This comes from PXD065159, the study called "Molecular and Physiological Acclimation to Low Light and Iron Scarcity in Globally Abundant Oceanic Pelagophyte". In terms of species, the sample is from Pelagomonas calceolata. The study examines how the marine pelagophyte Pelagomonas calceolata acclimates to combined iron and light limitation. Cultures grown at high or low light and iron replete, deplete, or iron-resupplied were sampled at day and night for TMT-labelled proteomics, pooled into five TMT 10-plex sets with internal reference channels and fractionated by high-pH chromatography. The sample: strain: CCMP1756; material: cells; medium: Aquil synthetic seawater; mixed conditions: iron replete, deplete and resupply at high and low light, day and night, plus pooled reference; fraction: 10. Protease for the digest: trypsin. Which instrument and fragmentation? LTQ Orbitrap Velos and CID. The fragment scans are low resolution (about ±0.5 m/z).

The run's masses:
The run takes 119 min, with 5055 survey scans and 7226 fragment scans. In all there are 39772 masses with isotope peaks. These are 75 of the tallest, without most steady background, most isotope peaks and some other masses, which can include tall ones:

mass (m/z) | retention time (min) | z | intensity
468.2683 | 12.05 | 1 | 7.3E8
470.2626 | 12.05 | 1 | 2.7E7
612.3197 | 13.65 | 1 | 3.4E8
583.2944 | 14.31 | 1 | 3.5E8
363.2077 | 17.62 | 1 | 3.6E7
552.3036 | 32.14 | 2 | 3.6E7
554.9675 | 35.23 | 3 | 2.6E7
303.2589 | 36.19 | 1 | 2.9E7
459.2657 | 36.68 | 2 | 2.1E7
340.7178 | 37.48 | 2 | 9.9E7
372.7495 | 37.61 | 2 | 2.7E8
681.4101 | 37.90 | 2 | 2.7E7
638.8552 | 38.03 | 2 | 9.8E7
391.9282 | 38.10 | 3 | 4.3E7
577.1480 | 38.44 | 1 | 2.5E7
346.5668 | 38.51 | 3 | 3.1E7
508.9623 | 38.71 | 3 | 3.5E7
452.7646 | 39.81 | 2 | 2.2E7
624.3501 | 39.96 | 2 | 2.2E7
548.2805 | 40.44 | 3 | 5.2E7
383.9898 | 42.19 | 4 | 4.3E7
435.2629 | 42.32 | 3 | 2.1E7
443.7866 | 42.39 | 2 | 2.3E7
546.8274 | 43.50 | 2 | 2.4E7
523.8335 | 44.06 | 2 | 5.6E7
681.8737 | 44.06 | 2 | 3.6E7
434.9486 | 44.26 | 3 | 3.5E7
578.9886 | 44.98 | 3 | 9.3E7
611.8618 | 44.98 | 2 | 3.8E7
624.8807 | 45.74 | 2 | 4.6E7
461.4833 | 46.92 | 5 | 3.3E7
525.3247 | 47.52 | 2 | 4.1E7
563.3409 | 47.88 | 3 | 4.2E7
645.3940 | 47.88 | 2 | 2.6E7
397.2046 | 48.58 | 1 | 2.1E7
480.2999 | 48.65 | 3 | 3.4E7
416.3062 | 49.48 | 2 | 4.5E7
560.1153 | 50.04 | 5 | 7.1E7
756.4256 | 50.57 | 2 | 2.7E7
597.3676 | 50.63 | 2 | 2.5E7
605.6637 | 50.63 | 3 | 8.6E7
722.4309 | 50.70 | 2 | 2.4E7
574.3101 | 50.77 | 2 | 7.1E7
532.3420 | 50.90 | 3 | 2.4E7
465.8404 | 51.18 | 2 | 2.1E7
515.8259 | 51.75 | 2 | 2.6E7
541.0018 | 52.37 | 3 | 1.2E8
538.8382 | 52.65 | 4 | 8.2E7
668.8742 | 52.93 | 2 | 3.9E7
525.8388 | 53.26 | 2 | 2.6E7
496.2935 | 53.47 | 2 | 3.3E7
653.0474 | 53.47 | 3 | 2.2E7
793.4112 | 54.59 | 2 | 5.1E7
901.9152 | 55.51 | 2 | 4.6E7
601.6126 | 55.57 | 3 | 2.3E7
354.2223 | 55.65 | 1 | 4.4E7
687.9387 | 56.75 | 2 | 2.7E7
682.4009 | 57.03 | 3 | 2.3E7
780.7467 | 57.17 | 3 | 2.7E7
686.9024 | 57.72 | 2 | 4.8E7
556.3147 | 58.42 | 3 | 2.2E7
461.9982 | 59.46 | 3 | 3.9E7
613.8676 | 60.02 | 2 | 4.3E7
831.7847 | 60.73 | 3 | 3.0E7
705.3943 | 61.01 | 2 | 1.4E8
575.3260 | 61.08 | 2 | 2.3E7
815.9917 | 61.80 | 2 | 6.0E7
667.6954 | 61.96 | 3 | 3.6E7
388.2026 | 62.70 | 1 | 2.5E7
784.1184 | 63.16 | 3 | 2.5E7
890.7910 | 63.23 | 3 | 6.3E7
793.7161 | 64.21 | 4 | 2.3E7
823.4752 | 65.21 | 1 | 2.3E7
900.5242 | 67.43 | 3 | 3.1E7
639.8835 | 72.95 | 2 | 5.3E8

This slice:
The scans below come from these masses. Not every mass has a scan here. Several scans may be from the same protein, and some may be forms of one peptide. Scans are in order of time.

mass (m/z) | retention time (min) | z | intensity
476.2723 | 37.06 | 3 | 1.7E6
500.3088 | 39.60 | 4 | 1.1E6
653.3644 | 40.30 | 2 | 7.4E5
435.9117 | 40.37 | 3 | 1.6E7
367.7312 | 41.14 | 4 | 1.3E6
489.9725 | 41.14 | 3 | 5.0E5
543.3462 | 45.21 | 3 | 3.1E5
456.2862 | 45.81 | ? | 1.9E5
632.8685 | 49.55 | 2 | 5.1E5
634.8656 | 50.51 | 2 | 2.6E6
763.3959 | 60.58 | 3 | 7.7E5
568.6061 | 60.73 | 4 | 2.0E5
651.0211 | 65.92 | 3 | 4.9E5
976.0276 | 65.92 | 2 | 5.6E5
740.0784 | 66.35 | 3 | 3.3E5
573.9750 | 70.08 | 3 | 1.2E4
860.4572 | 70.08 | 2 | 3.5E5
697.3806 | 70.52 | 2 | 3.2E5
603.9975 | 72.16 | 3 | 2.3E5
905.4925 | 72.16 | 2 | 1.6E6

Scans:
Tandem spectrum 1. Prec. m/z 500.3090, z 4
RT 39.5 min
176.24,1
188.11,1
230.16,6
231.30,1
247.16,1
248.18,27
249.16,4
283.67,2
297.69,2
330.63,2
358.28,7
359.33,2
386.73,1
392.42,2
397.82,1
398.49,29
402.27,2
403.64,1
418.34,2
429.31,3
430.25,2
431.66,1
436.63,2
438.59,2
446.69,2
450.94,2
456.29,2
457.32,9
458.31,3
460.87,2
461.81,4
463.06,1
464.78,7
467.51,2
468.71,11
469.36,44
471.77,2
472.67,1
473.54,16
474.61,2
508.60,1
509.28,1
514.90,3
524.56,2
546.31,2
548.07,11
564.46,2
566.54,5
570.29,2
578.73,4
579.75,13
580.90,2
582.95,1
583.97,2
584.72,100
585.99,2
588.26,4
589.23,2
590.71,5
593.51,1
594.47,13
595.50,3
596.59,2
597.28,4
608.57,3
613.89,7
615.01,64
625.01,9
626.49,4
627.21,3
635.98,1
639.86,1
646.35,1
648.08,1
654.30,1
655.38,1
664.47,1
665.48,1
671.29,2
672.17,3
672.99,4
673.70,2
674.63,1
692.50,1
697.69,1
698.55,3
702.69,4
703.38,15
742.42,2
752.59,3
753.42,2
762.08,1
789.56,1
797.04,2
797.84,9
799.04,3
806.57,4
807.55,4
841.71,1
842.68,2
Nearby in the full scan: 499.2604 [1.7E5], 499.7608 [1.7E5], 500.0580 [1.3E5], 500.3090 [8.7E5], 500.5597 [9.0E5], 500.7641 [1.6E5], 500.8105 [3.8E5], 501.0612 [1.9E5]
Possible identities: unidentified

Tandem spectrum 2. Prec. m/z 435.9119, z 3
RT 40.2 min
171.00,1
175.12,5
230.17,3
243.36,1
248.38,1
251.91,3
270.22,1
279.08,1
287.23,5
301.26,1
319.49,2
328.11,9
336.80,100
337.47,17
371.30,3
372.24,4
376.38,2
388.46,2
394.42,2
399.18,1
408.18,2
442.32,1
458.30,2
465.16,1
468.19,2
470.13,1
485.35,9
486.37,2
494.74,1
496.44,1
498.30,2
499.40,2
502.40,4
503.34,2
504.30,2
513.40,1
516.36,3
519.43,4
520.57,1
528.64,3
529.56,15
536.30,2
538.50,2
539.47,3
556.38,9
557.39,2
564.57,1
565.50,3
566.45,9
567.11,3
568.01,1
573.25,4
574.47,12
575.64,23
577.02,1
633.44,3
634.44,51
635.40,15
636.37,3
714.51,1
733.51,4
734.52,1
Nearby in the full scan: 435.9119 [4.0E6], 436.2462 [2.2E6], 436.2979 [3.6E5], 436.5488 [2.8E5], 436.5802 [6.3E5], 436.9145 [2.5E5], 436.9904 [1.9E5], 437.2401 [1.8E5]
Possible identities:
  (+229.16)-AAFDVANGRR (confident)
Peak annotations: 175.12: y1, 287.23: y5++, 336.80: y6++, 371.30: y3-NH3, 372.24: b2, 388.46: y3, 485.35: y4-NH3, 486.37: y4-NH3 iso1, 502.40: y4, 519.43: b3, 520.57: b3 iso1, 556.38: y5-NH3, 566.45: b9++, 634.44: b4, 635.40: b4 iso1, 733.51: b5, 734.52: b5 iso1

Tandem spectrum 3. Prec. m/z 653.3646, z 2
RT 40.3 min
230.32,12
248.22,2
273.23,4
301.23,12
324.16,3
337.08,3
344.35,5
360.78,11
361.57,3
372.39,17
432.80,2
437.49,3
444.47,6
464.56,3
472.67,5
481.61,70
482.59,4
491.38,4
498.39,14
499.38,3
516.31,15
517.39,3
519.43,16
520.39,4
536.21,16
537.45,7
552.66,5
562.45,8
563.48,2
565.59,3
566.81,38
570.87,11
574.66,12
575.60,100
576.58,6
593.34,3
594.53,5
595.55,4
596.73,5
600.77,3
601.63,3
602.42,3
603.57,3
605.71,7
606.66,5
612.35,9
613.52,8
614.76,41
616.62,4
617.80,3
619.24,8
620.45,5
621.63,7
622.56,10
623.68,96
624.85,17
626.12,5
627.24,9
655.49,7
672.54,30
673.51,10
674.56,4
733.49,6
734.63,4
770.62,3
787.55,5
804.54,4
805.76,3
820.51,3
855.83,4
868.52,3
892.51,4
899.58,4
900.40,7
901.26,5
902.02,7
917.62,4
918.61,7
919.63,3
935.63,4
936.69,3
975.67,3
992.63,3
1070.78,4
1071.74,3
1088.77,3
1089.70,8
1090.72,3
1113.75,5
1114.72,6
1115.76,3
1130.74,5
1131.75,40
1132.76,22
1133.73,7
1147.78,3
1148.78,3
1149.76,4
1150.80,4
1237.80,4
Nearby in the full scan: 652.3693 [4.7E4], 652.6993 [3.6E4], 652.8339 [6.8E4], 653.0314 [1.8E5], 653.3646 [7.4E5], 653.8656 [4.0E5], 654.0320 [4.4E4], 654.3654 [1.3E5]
Same neutral mass as scan 2, in a different charge state and at about the same time. Shared peaks include that scan's b2, b3, b5 and b9++.
Possible identities:
  (+229.16)-AAFDVANGRR (confident)
Peak annotations: 273.23: a1, 301.23: b1, 344.35: a2, 372.39: b2, 491.38: a3, 519.43: b3, 520.39: b3 iso1, 566.81: b9++, 655.49: y6-NH3, 672.54: y6, 673.51: y6 iso1, 733.49: b5, 787.55: y7, 804.54: b6, 918.61: b7, 919.63: b7 iso1, 975.67: b8, 1113.75: b9-H2O, 1114.72: b9-NH3, 1115.76: b9-NH3 iso1, 1131.75: b9, 1132.76: b9 iso1

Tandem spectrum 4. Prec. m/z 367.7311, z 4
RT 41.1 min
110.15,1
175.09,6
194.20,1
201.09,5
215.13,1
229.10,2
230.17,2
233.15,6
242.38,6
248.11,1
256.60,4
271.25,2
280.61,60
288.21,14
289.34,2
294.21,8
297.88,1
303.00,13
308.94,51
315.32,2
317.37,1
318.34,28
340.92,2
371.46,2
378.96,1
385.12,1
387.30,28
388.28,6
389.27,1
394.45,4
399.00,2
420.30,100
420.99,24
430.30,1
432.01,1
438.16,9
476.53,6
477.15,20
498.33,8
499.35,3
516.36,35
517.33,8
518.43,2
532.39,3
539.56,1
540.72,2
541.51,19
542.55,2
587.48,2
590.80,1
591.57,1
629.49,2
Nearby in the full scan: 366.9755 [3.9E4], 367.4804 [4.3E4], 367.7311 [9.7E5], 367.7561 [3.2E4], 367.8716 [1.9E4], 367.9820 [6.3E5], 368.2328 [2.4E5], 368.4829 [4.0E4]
Possible identities:
  (+229.16)-K(+229.16)HDLEVIR (confident)
Peak annotations: 175.09: y1, 288.21: y2, 294.21: b1++, 315.32: y5++, 318.34: b4+++, 387.30: y3, 388.28: y3 iso1, 420.30: b3++, 477.15: b4++, 498.33: y4-H2O, 499.35: y4-H2O iso1, 516.36: y4, 517.33: y4 iso1, 541.51: b5++, 629.49: y5

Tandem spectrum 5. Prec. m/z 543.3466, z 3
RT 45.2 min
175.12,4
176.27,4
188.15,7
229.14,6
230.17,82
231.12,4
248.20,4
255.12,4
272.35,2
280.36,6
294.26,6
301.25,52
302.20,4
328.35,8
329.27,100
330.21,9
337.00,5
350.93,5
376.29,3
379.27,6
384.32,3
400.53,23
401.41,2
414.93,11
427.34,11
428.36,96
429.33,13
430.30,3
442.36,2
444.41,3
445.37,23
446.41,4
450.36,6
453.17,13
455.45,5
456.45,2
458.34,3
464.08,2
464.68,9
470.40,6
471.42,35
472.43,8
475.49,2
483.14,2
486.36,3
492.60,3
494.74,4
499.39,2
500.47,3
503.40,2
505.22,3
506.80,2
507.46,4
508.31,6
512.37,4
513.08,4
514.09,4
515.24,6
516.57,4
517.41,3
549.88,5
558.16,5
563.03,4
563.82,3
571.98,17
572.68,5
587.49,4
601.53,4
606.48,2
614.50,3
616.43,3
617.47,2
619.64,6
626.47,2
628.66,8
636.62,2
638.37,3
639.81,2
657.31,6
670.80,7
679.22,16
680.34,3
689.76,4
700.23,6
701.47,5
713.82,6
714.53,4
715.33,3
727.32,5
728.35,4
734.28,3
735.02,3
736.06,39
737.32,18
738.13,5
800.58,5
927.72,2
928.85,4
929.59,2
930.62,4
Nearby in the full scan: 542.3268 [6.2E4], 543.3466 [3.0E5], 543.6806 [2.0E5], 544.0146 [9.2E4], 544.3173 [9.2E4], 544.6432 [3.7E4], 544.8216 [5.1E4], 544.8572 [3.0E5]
Possible identities:
  (+229.16)-K(+229.16)IGAVNTITPR (confident)
Peak annotations: 175.12: y1, 400.53: y7++, 414.93: b4++, 427.34: y8-H2O++, 464.68: y9++ or b5++, 486.36: y4, 571.98: b7++, 679.22: b9++, 927.72: b5

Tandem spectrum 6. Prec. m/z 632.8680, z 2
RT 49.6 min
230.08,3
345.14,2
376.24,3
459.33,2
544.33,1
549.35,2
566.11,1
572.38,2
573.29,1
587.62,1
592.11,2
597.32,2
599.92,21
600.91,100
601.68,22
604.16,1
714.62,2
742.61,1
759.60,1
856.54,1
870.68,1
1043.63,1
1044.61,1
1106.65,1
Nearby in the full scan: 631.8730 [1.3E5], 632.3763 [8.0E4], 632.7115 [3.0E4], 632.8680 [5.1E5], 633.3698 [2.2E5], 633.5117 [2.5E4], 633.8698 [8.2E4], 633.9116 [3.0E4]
Possible identities: unidentified

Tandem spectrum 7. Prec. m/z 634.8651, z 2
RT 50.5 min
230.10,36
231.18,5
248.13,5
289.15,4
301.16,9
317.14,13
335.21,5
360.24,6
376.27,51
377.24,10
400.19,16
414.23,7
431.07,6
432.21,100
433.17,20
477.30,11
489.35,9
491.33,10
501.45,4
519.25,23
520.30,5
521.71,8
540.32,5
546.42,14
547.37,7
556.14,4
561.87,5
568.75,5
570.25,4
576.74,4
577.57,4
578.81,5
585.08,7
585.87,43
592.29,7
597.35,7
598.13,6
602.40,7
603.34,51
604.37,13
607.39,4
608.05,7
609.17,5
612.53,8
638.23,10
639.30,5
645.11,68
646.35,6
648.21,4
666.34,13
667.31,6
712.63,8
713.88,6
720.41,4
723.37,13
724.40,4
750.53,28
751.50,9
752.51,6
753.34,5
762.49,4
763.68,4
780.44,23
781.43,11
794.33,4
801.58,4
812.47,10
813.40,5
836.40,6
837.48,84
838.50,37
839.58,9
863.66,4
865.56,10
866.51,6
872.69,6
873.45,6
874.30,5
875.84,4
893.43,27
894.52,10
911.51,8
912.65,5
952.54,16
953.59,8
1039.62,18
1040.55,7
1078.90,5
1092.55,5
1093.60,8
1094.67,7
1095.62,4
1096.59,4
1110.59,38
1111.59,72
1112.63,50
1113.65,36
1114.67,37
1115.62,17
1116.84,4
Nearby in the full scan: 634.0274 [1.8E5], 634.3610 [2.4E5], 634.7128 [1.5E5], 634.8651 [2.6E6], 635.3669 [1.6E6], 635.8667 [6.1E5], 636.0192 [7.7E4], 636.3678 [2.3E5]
Possible identities:
  (+229.16)-SDSFGGIK(+229.16) (confident)
Peak annotations: 289.15: a1, 317.14: b1, 376.27: y1, 377.24: y1 iso1, 414.23: b2-H2O, 432.21: b2, 433.17: b2 iso1, 489.35: y2, 491.33: a3, 519.25: b3, 520.30: b3 iso1, 546.42: y3, 603.34: y4, 604.37: y4 iso1, 648.21: b4-H2O, 666.34: b4, 667.31: b4 iso1, 723.37: b5, 724.40: b5 iso1, 750.53: y5, 751.50: y5 iso1, 780.44: b6, 781.43: b6 iso1, 837.48: y6, 838.50: y6 iso1, 893.43: b7, 894.52: b7 iso1, 952.54: y7, 953.59: y7 iso1

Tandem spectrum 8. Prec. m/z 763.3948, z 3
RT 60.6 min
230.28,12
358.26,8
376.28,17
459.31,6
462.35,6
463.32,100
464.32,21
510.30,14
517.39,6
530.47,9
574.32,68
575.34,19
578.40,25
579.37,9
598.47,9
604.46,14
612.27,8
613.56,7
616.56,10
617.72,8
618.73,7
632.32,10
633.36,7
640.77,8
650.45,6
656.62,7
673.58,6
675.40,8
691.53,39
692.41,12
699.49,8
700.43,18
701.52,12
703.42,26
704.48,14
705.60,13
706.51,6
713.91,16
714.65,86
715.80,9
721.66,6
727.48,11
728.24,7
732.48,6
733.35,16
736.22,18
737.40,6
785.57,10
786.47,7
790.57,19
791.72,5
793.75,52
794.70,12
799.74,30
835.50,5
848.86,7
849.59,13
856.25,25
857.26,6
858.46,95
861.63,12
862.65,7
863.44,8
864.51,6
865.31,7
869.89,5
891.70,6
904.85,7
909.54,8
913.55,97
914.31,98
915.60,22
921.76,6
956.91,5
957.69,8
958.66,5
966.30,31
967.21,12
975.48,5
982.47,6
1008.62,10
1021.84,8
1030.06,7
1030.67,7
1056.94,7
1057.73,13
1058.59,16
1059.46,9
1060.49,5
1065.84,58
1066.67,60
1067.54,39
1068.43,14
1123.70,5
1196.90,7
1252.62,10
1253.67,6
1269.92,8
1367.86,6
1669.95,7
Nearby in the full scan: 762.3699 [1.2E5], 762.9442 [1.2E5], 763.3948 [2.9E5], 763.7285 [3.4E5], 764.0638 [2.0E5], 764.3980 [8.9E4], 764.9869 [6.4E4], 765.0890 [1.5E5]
Possible identities:
  (+229.16)-QTDEC(+57.02)RGFGFAVLDSK(+229.16) (confident)
Peak annotations: 230.28: b2++, 358.26: b1, 376.28: y1, 459.31: b2, 463.32: y2, 464.32: y2 iso1, 510.30: b6++, 574.32: b3, 575.34: b3 iso1, 578.40: y3, 579.37: y3 iso1, 612.27: b8++, 640.77: b9++, 675.40: a4, 691.53: y4, 692.41: y4 iso1, 703.42: b4, 704.48: b4 iso1, 714.65: b10++, 790.57: y5, 791.72: y5 iso1, 793.75: y12++, 799.74: b12++, 856.25: b13++, 861.63: y6, 862.65: y6 iso1, 863.44: b5, 864.51: b5 iso1, 913.55: b14++, 915.60: y14++, 966.30: y15++, 1008.62: y7, 1058.59: b7-H2O, 1059.46: b7-H2O iso1, 1065.84: y8

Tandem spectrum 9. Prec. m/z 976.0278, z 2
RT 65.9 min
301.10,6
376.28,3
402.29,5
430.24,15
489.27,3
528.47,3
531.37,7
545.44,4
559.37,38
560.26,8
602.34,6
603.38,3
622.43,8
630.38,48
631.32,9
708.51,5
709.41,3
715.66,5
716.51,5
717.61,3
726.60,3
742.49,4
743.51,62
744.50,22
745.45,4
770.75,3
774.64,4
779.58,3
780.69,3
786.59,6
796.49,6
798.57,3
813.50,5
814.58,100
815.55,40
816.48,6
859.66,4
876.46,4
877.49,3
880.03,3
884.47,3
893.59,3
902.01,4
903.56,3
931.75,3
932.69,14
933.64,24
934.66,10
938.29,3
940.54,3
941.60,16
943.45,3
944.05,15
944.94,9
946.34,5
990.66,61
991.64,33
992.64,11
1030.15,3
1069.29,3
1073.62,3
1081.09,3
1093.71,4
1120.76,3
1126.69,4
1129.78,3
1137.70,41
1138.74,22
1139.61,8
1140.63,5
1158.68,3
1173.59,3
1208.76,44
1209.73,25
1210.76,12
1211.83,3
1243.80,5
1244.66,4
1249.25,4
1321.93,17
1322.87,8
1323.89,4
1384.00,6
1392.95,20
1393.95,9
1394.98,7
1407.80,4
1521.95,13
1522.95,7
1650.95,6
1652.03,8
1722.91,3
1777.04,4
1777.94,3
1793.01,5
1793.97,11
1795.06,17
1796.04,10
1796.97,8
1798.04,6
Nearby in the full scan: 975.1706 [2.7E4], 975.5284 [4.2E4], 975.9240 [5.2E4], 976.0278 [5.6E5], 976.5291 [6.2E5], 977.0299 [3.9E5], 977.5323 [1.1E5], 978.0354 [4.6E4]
Possible identities:
  (+229.16)-AEEALAFPNAYGLTVR (confident)
Peak annotations: 402.29: a2, 430.24: b2, 528.47: y5-NH3, 531.37: a3, 545.44: y5, 559.37: b3, 560.26: b3 iso1, 630.38: b4, 631.32: b4 iso1, 708.51: y6, 743.51: b5, 744.50: b5 iso1, 779.58: y7, 786.59: a6, 796.49: b6-H2O, 814.58: b6, 815.55: b6 iso1, 893.59: y8, 933.64: a7, 990.66: y9, 991.64: y9 iso1, 1120.76: y10-NH3, 1137.70: y10, 1138.74: y10 iso1, 1208.76: y11, 1209.73: y11 iso1, 1243.80: b10, 1244.66: b10 iso1, 1321.93: y12, 1322.87: y12 iso1, 1392.95: y13, 1393.95: y13 iso1, 1521.95: y14, 1522.95: y14 iso1, 1650.95: y15, 1652.03: y15 iso1, 1777.04: b15, 1777.94: b15 iso1

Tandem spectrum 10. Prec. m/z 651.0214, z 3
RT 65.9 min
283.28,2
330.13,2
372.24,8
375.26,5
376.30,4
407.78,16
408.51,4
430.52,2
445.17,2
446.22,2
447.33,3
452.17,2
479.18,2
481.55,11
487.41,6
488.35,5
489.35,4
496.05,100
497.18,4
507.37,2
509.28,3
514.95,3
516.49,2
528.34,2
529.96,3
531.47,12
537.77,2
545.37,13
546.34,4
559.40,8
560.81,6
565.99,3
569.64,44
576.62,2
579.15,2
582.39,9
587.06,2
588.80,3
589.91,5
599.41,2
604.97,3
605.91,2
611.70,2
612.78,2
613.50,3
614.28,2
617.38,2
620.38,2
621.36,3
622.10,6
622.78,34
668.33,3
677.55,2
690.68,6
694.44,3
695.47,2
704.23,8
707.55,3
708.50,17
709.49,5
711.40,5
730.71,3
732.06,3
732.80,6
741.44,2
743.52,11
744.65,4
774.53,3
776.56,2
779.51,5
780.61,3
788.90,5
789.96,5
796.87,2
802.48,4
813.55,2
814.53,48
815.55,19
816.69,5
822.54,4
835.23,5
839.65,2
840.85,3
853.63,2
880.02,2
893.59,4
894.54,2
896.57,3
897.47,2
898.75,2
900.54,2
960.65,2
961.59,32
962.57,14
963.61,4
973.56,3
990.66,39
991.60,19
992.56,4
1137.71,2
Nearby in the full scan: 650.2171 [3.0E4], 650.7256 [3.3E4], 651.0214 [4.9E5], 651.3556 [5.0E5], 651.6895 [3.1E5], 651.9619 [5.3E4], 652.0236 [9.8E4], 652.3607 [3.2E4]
The same neutral mass as scan 9, at another charge and at about the same time. Shared peaks include scan 9's b5, b6, y5, y6, y7, y8, y9 and y10.
Possible identities:
  (+229.16)-AEEALAFPNAYGLTVR (confident)
Peak annotations: 375.26: y3, 407.78: b6++, 447.33: y8++, 481.55: b7++, 496.05: y9++, 531.47: a3, 545.37: y5, 546.34: y5 iso1, 559.40: b3, 569.64: y10++, 604.97: y11++, 622.78: b10++, 704.23: b11++, 708.50: y6, 709.49: y6 iso1, 743.52: b5, 744.65: b5 iso1, 779.51: y7, 814.53: b6, 815.55: b6 iso1, 893.59: y8, 894.54: y8 iso1, 961.59: b7, 962.57: b7 iso1, 990.66: y9, 991.60: y9 iso1, 1137.71: y10

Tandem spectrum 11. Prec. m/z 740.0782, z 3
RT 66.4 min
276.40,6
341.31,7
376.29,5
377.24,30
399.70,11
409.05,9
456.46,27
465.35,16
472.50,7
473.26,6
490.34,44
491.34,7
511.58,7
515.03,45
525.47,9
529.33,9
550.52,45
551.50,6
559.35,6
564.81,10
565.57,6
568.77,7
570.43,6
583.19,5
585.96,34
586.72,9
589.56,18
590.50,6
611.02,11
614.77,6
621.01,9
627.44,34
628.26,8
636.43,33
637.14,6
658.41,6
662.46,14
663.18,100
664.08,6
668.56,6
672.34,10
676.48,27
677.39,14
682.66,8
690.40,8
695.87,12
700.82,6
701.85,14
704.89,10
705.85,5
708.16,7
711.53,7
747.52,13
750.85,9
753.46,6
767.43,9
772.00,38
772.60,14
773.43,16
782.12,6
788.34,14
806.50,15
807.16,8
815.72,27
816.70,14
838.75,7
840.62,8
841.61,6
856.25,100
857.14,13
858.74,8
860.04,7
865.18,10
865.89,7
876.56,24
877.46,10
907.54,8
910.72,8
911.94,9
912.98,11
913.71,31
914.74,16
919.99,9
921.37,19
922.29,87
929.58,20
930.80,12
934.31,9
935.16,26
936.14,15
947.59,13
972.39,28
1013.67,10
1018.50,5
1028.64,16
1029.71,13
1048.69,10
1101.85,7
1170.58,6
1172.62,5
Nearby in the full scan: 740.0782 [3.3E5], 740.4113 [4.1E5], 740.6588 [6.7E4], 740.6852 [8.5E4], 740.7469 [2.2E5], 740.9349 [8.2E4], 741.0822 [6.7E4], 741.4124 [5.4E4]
Possible identities:
  (+229.16)-TAAQNTLVAATAEASVLTTR (confident)
Peak annotations: 377.24: y3, 490.34: y4, 491.34: y4 iso1, 550.52: b9++, 585.96: b10++, 589.56: y5, 590.50: y5 iso1, 627.44: b11-H2O++, 636.43: b11++, 658.41: y6-H2O, 663.18: b12-H2O++, 676.48: y6, 677.39: y6 iso1, 747.52: y7, 772.00: b14++, 806.50: b15-H2O++, 815.72: b15++, 856.25: b16-H2O++, 876.56: y8, 877.46: y8 iso1, 929.58: b7, 947.59: y9, 972.39: b18++, 1013.67: b19-H2O++, 1028.64: b8, 1048.69: y10, 1170.58: b10

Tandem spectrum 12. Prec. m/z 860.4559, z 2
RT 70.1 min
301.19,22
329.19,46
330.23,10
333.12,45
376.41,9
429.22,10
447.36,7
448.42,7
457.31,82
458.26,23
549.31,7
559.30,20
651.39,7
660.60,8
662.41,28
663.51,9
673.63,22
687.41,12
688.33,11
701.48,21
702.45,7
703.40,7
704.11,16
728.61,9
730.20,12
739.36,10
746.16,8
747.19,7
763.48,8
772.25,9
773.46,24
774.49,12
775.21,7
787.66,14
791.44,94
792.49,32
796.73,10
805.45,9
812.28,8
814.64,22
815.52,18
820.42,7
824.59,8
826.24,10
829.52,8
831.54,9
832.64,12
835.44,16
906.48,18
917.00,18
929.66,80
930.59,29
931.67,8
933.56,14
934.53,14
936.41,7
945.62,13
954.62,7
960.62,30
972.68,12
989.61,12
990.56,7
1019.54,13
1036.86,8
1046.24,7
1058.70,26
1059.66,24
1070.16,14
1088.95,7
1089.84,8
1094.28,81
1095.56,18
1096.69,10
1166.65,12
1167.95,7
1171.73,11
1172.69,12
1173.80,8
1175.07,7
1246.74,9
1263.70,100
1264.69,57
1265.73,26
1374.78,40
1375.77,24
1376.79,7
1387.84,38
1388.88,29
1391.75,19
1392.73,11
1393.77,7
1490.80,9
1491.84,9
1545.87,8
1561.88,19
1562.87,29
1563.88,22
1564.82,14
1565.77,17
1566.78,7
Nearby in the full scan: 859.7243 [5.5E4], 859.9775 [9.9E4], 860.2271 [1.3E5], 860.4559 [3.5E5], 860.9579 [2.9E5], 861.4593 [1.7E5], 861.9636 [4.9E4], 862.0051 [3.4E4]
Possible identities:
  (+229.16)-VQPFLDELTDSAR (confident)
Peak annotations: 329.19: b1, 333.12: y3, 457.31: b2, 458.26: b2 iso1, 549.31: y5, 662.41: y6, 663.51: y6 iso1, 701.48: b4, 702.45: b4 iso1, 773.46: y7-H2O, 774.49: y7-H2O iso1, 791.44: y7, 792.49: y7 iso1, 814.64: b5, 906.48: y8, 929.66: b6, 930.59: b6 iso1, 1019.54: y9, 1058.70: b7, 1166.65: y10, 1171.73: b8, 1263.70: y11, 1264.69: y11 iso1, 1387.84: b10, 1388.88: b10 iso1, 1391.75: y12, 1392.73: y12 iso1, 1545.87: b12

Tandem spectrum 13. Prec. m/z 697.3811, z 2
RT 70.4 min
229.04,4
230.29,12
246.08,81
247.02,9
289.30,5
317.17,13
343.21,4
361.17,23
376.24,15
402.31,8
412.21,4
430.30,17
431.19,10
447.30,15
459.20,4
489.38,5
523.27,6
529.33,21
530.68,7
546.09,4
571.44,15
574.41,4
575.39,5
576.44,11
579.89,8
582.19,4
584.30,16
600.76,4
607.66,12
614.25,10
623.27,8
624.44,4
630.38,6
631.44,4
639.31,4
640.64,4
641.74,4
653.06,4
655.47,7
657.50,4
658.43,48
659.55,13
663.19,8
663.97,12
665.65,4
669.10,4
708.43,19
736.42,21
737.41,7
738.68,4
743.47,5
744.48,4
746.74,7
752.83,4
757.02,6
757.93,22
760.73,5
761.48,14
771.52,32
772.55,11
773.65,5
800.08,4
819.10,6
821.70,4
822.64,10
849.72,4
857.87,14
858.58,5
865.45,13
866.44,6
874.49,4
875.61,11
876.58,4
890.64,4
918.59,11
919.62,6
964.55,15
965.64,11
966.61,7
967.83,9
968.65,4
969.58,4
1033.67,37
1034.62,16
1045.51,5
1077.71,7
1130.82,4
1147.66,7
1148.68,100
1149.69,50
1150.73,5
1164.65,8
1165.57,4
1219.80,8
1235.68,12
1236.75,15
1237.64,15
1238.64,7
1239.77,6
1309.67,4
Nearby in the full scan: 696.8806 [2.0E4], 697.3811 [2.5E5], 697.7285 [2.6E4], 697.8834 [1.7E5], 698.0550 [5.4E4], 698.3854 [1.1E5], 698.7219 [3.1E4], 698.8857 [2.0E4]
Possible identities:
  (+229.16)-SLVELFDDAR (confident)
Peak annotations: 246.08: y2, 289.30: a1, 317.17: b1, 343.21: y3-H2O, 361.17: y3, 402.31: a2, 412.21: b2-H2O, 430.30: b2, 459.20: y4-NH3, 529.33: b3, 623.27: y5, 624.44: y5 iso1, 630.38: a4, 658.43: b4, 659.55: b4 iso1, 736.42: y6, 737.41: y6 iso1, 743.47: a5, 771.52: b5, 772.55: b5 iso1, 865.45: y7, 866.44: y7 iso1, 918.59: b6, 919.62: b6 iso1, 964.55: y8, 965.64: y8 iso1, 1033.67: b7, 1034.62: b7 iso1, 1077.71: y9, 1148.68: b8, 1149.69: b8 iso1, 1219.80: b9

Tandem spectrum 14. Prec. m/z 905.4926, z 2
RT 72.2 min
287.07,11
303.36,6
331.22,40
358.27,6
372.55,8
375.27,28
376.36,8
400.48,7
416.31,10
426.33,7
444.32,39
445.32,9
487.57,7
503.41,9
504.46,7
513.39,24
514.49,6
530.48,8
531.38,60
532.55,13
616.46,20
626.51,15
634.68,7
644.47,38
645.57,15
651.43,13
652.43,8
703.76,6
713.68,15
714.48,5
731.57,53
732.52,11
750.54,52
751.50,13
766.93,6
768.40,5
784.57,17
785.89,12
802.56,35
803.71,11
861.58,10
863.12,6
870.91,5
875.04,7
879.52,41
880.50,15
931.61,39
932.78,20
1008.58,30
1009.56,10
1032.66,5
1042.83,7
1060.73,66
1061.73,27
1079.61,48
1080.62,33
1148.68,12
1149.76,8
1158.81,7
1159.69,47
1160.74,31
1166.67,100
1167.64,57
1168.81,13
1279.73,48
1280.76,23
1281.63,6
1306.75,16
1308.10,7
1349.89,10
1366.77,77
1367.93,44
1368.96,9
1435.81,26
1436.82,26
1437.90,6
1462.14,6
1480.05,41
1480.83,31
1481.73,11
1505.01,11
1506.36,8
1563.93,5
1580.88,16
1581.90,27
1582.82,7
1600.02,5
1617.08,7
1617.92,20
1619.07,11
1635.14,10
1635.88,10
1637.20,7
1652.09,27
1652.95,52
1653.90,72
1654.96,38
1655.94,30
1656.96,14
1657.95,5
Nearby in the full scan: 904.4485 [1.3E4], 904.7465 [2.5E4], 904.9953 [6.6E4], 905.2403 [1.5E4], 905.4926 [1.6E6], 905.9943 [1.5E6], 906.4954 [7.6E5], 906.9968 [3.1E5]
Possible identities:
  (+229.16)-TLSLSAEEVFESIR (confident)
Peak annotations: 303.36: a1, 331.22: b1, 358.27: y3-NH3, 375.27: y3, 376.36: y3 iso1, 416.31: a2, 426.33: b2-H2O, 444.32: b2, 445.32: b2 iso1, 503.41: a3, 513.39: b3-H2O, 514.49: b3-H2O iso1, 531.38: b3, 532.55: b3 iso1, 616.46: a4, 626.51: b4-H2O, 644.47: b4, 645.57: b4 iso1, 651.43: y5, 731.57: b5, 732.52: b5 iso1, 750.54: y6, 751.50: y6 iso1, 784.57: b6-H2O, 802.56: b6, 803.71: b6 iso1, 861.58: y7-H2O, 879.52: y7, 880.50: y7 iso1, 931.61: b7, 932.78: b7 iso1, 1008.58: y8, 1009.56: y8 iso1, 1032.66: a8, 1060.73: b8, 1061.73: b8 iso1, 1079.61: y9, 1080.62: y9 iso1, 1148.68: y10-H2O, 1149.76: y10-H2O iso1, 1159.69: b9, 1160.74: b9 iso1, 1166.67: y10, 1167.64: y10 iso1, 1279.73: y11, 1280.76: y11 iso1, 1306.75: b10, 1366.77: y12, 1367.93: y12 iso1, 1435.81: b11, 1436.82: b11 iso1, 1617.92: b13-H2O, 1619.07: b13-H2O iso1, 1635.88: b13

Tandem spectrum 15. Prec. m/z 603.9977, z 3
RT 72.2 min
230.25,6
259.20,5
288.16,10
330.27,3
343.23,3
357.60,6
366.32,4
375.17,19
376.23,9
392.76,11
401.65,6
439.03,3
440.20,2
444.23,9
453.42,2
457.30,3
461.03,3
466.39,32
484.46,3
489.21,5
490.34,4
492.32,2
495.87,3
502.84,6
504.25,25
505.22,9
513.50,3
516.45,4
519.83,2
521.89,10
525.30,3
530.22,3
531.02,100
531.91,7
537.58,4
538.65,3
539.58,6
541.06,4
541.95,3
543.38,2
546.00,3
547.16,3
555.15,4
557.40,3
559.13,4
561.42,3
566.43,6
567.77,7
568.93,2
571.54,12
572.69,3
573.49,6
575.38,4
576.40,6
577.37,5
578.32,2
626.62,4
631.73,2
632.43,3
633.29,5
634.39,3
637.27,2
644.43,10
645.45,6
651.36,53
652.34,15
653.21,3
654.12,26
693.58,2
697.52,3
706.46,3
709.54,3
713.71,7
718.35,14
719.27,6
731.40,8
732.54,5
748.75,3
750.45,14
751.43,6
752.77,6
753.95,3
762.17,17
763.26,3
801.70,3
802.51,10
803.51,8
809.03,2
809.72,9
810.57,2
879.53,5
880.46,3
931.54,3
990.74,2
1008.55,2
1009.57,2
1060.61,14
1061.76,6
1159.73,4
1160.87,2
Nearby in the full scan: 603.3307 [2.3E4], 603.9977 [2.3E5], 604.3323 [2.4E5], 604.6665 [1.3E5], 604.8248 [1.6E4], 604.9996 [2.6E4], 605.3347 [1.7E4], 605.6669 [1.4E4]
The same neutral mass as scan 14, in a different charge state and at about the same time. The peaks in common include scan 14's b6, b7, b8, y3, y5, y6, y7 and y8.
Possible identities:
  (+229.16)-TLSLSAEEVFESIR (confident)
Peak annotations: 288.16: y2, 375.17: y3, 444.23: b2, 466.39: b7++, 504.25: y4, 505.22: y4 iso1, 521.89: b8-H2O++, 531.02: b8++, 571.54: b9-H2O++, 633.29: y5-H2O, 644.43: b4, 651.36: y5, 652.34: y5 iso1, 654.12: b10++, 718.35: b11++, 731.40: b5, 750.45: y6, 751.43: y6 iso1, 762.17: b12++, 802.51: b6, 879.53: y7, 880.46: y7 iso1, 931.54: b7, 1008.55: y8, 1060.61: b8, 1061.76: b8 iso1

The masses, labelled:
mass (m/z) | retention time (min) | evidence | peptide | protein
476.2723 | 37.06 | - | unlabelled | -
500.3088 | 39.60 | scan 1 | unlabelled | -
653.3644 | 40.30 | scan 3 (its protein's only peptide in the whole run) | (+229.16)-AAFDVANGRR | Uncharacterized protein (A0A8J2SN60) (rests on one peptide)
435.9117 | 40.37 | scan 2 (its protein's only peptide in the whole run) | (+229.16)-AAFDVANGRR | Uncharacterized protein (A0A8J2SN60) (rests on one peptide)
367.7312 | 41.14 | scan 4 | (+229.16)-K(+229.16)HDLEVIR | Diaminopimelate decarboxylase (A0A8J2X7A5)
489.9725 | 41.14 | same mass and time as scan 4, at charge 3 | (+229.16)-K(+229.16)HDLEVIR | Diaminopimelate decarboxylase (A0A8J2X7A5)
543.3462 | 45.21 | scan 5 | (+229.16)-K(+229.16)IGAVNTITPR | Shikimate dehydrogenase substrate binding N-terminal domain-containing protein (A0A7S4A3U8)
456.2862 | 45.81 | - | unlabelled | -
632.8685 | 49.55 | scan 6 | unlabelled | -
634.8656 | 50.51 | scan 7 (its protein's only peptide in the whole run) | (+229.16)-SDSFGGIK(+229.16) | Ubiquitin-like domain-containing protein (A0A8J2WR45) (rests on one peptide)
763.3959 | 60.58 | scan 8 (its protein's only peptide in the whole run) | (+229.16)-QTDEC(+57.02)RGFGFAVLDSK(+229.16) | RRM domain-containing protein (A0A8J2WV73) (rests on one peptide)
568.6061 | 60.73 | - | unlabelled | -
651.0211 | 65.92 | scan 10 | (+229.16)-AEEALAFPNAYGLTVR | Diaminopimelate decarboxylase (A0A8J2X7A5)
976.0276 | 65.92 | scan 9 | (+229.16)-AEEALAFPNAYGLTVR | Diaminopimelate decarboxylase (A0A8J2X7A5)
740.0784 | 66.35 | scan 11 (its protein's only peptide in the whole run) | (+229.16)-TAAQNTLVAATAEASVLTTR | WWE domain-containing protein (A0A8J2SG83) (rests on one peptide)
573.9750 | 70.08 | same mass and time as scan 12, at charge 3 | (+229.16)-VQPFLDELTDSAR | Shikimate dehydrogenase substrate binding N-terminal domain-containing protein (A0A7S4A3U8)
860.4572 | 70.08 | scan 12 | (+229.16)-VQPFLDELTDSAR | Shikimate dehydrogenase substrate binding N-terminal domain-containing protein (A0A7S4A3U8)
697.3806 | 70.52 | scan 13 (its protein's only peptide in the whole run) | (+229.16)-SLVELFDDAR | Vesicle-fusing ATPase (A0A8J2WLC2) (rests on one peptide)
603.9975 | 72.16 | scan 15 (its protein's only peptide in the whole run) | (+229.16)-TLSLSAEEVFESIR | Uncharacterized protein (A0A8J2WM21) (rests on one peptide)
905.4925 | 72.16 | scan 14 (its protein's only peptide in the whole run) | (+229.16)-TLSLSAEEVFESIR | Uncharacterized protein (A0A8J2WM21) (rests on one peptide)

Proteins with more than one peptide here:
- Scans 4, 9 and 10: 2 peptides of Diaminopimelate decarboxylase (PECAL_6P11760, A0A8J2X7A5). These scans cover residues 62-77 and 203-210 of its 457 residues.
- Scans 5 and 12: 2 peptides of Shikimate dehydrogenase substrate binding N-terminal domain-containing protein (PCAL00307_LOCUS18055, A0A7S4A3U8). These scans cover residues 504-527 of its 724 residues.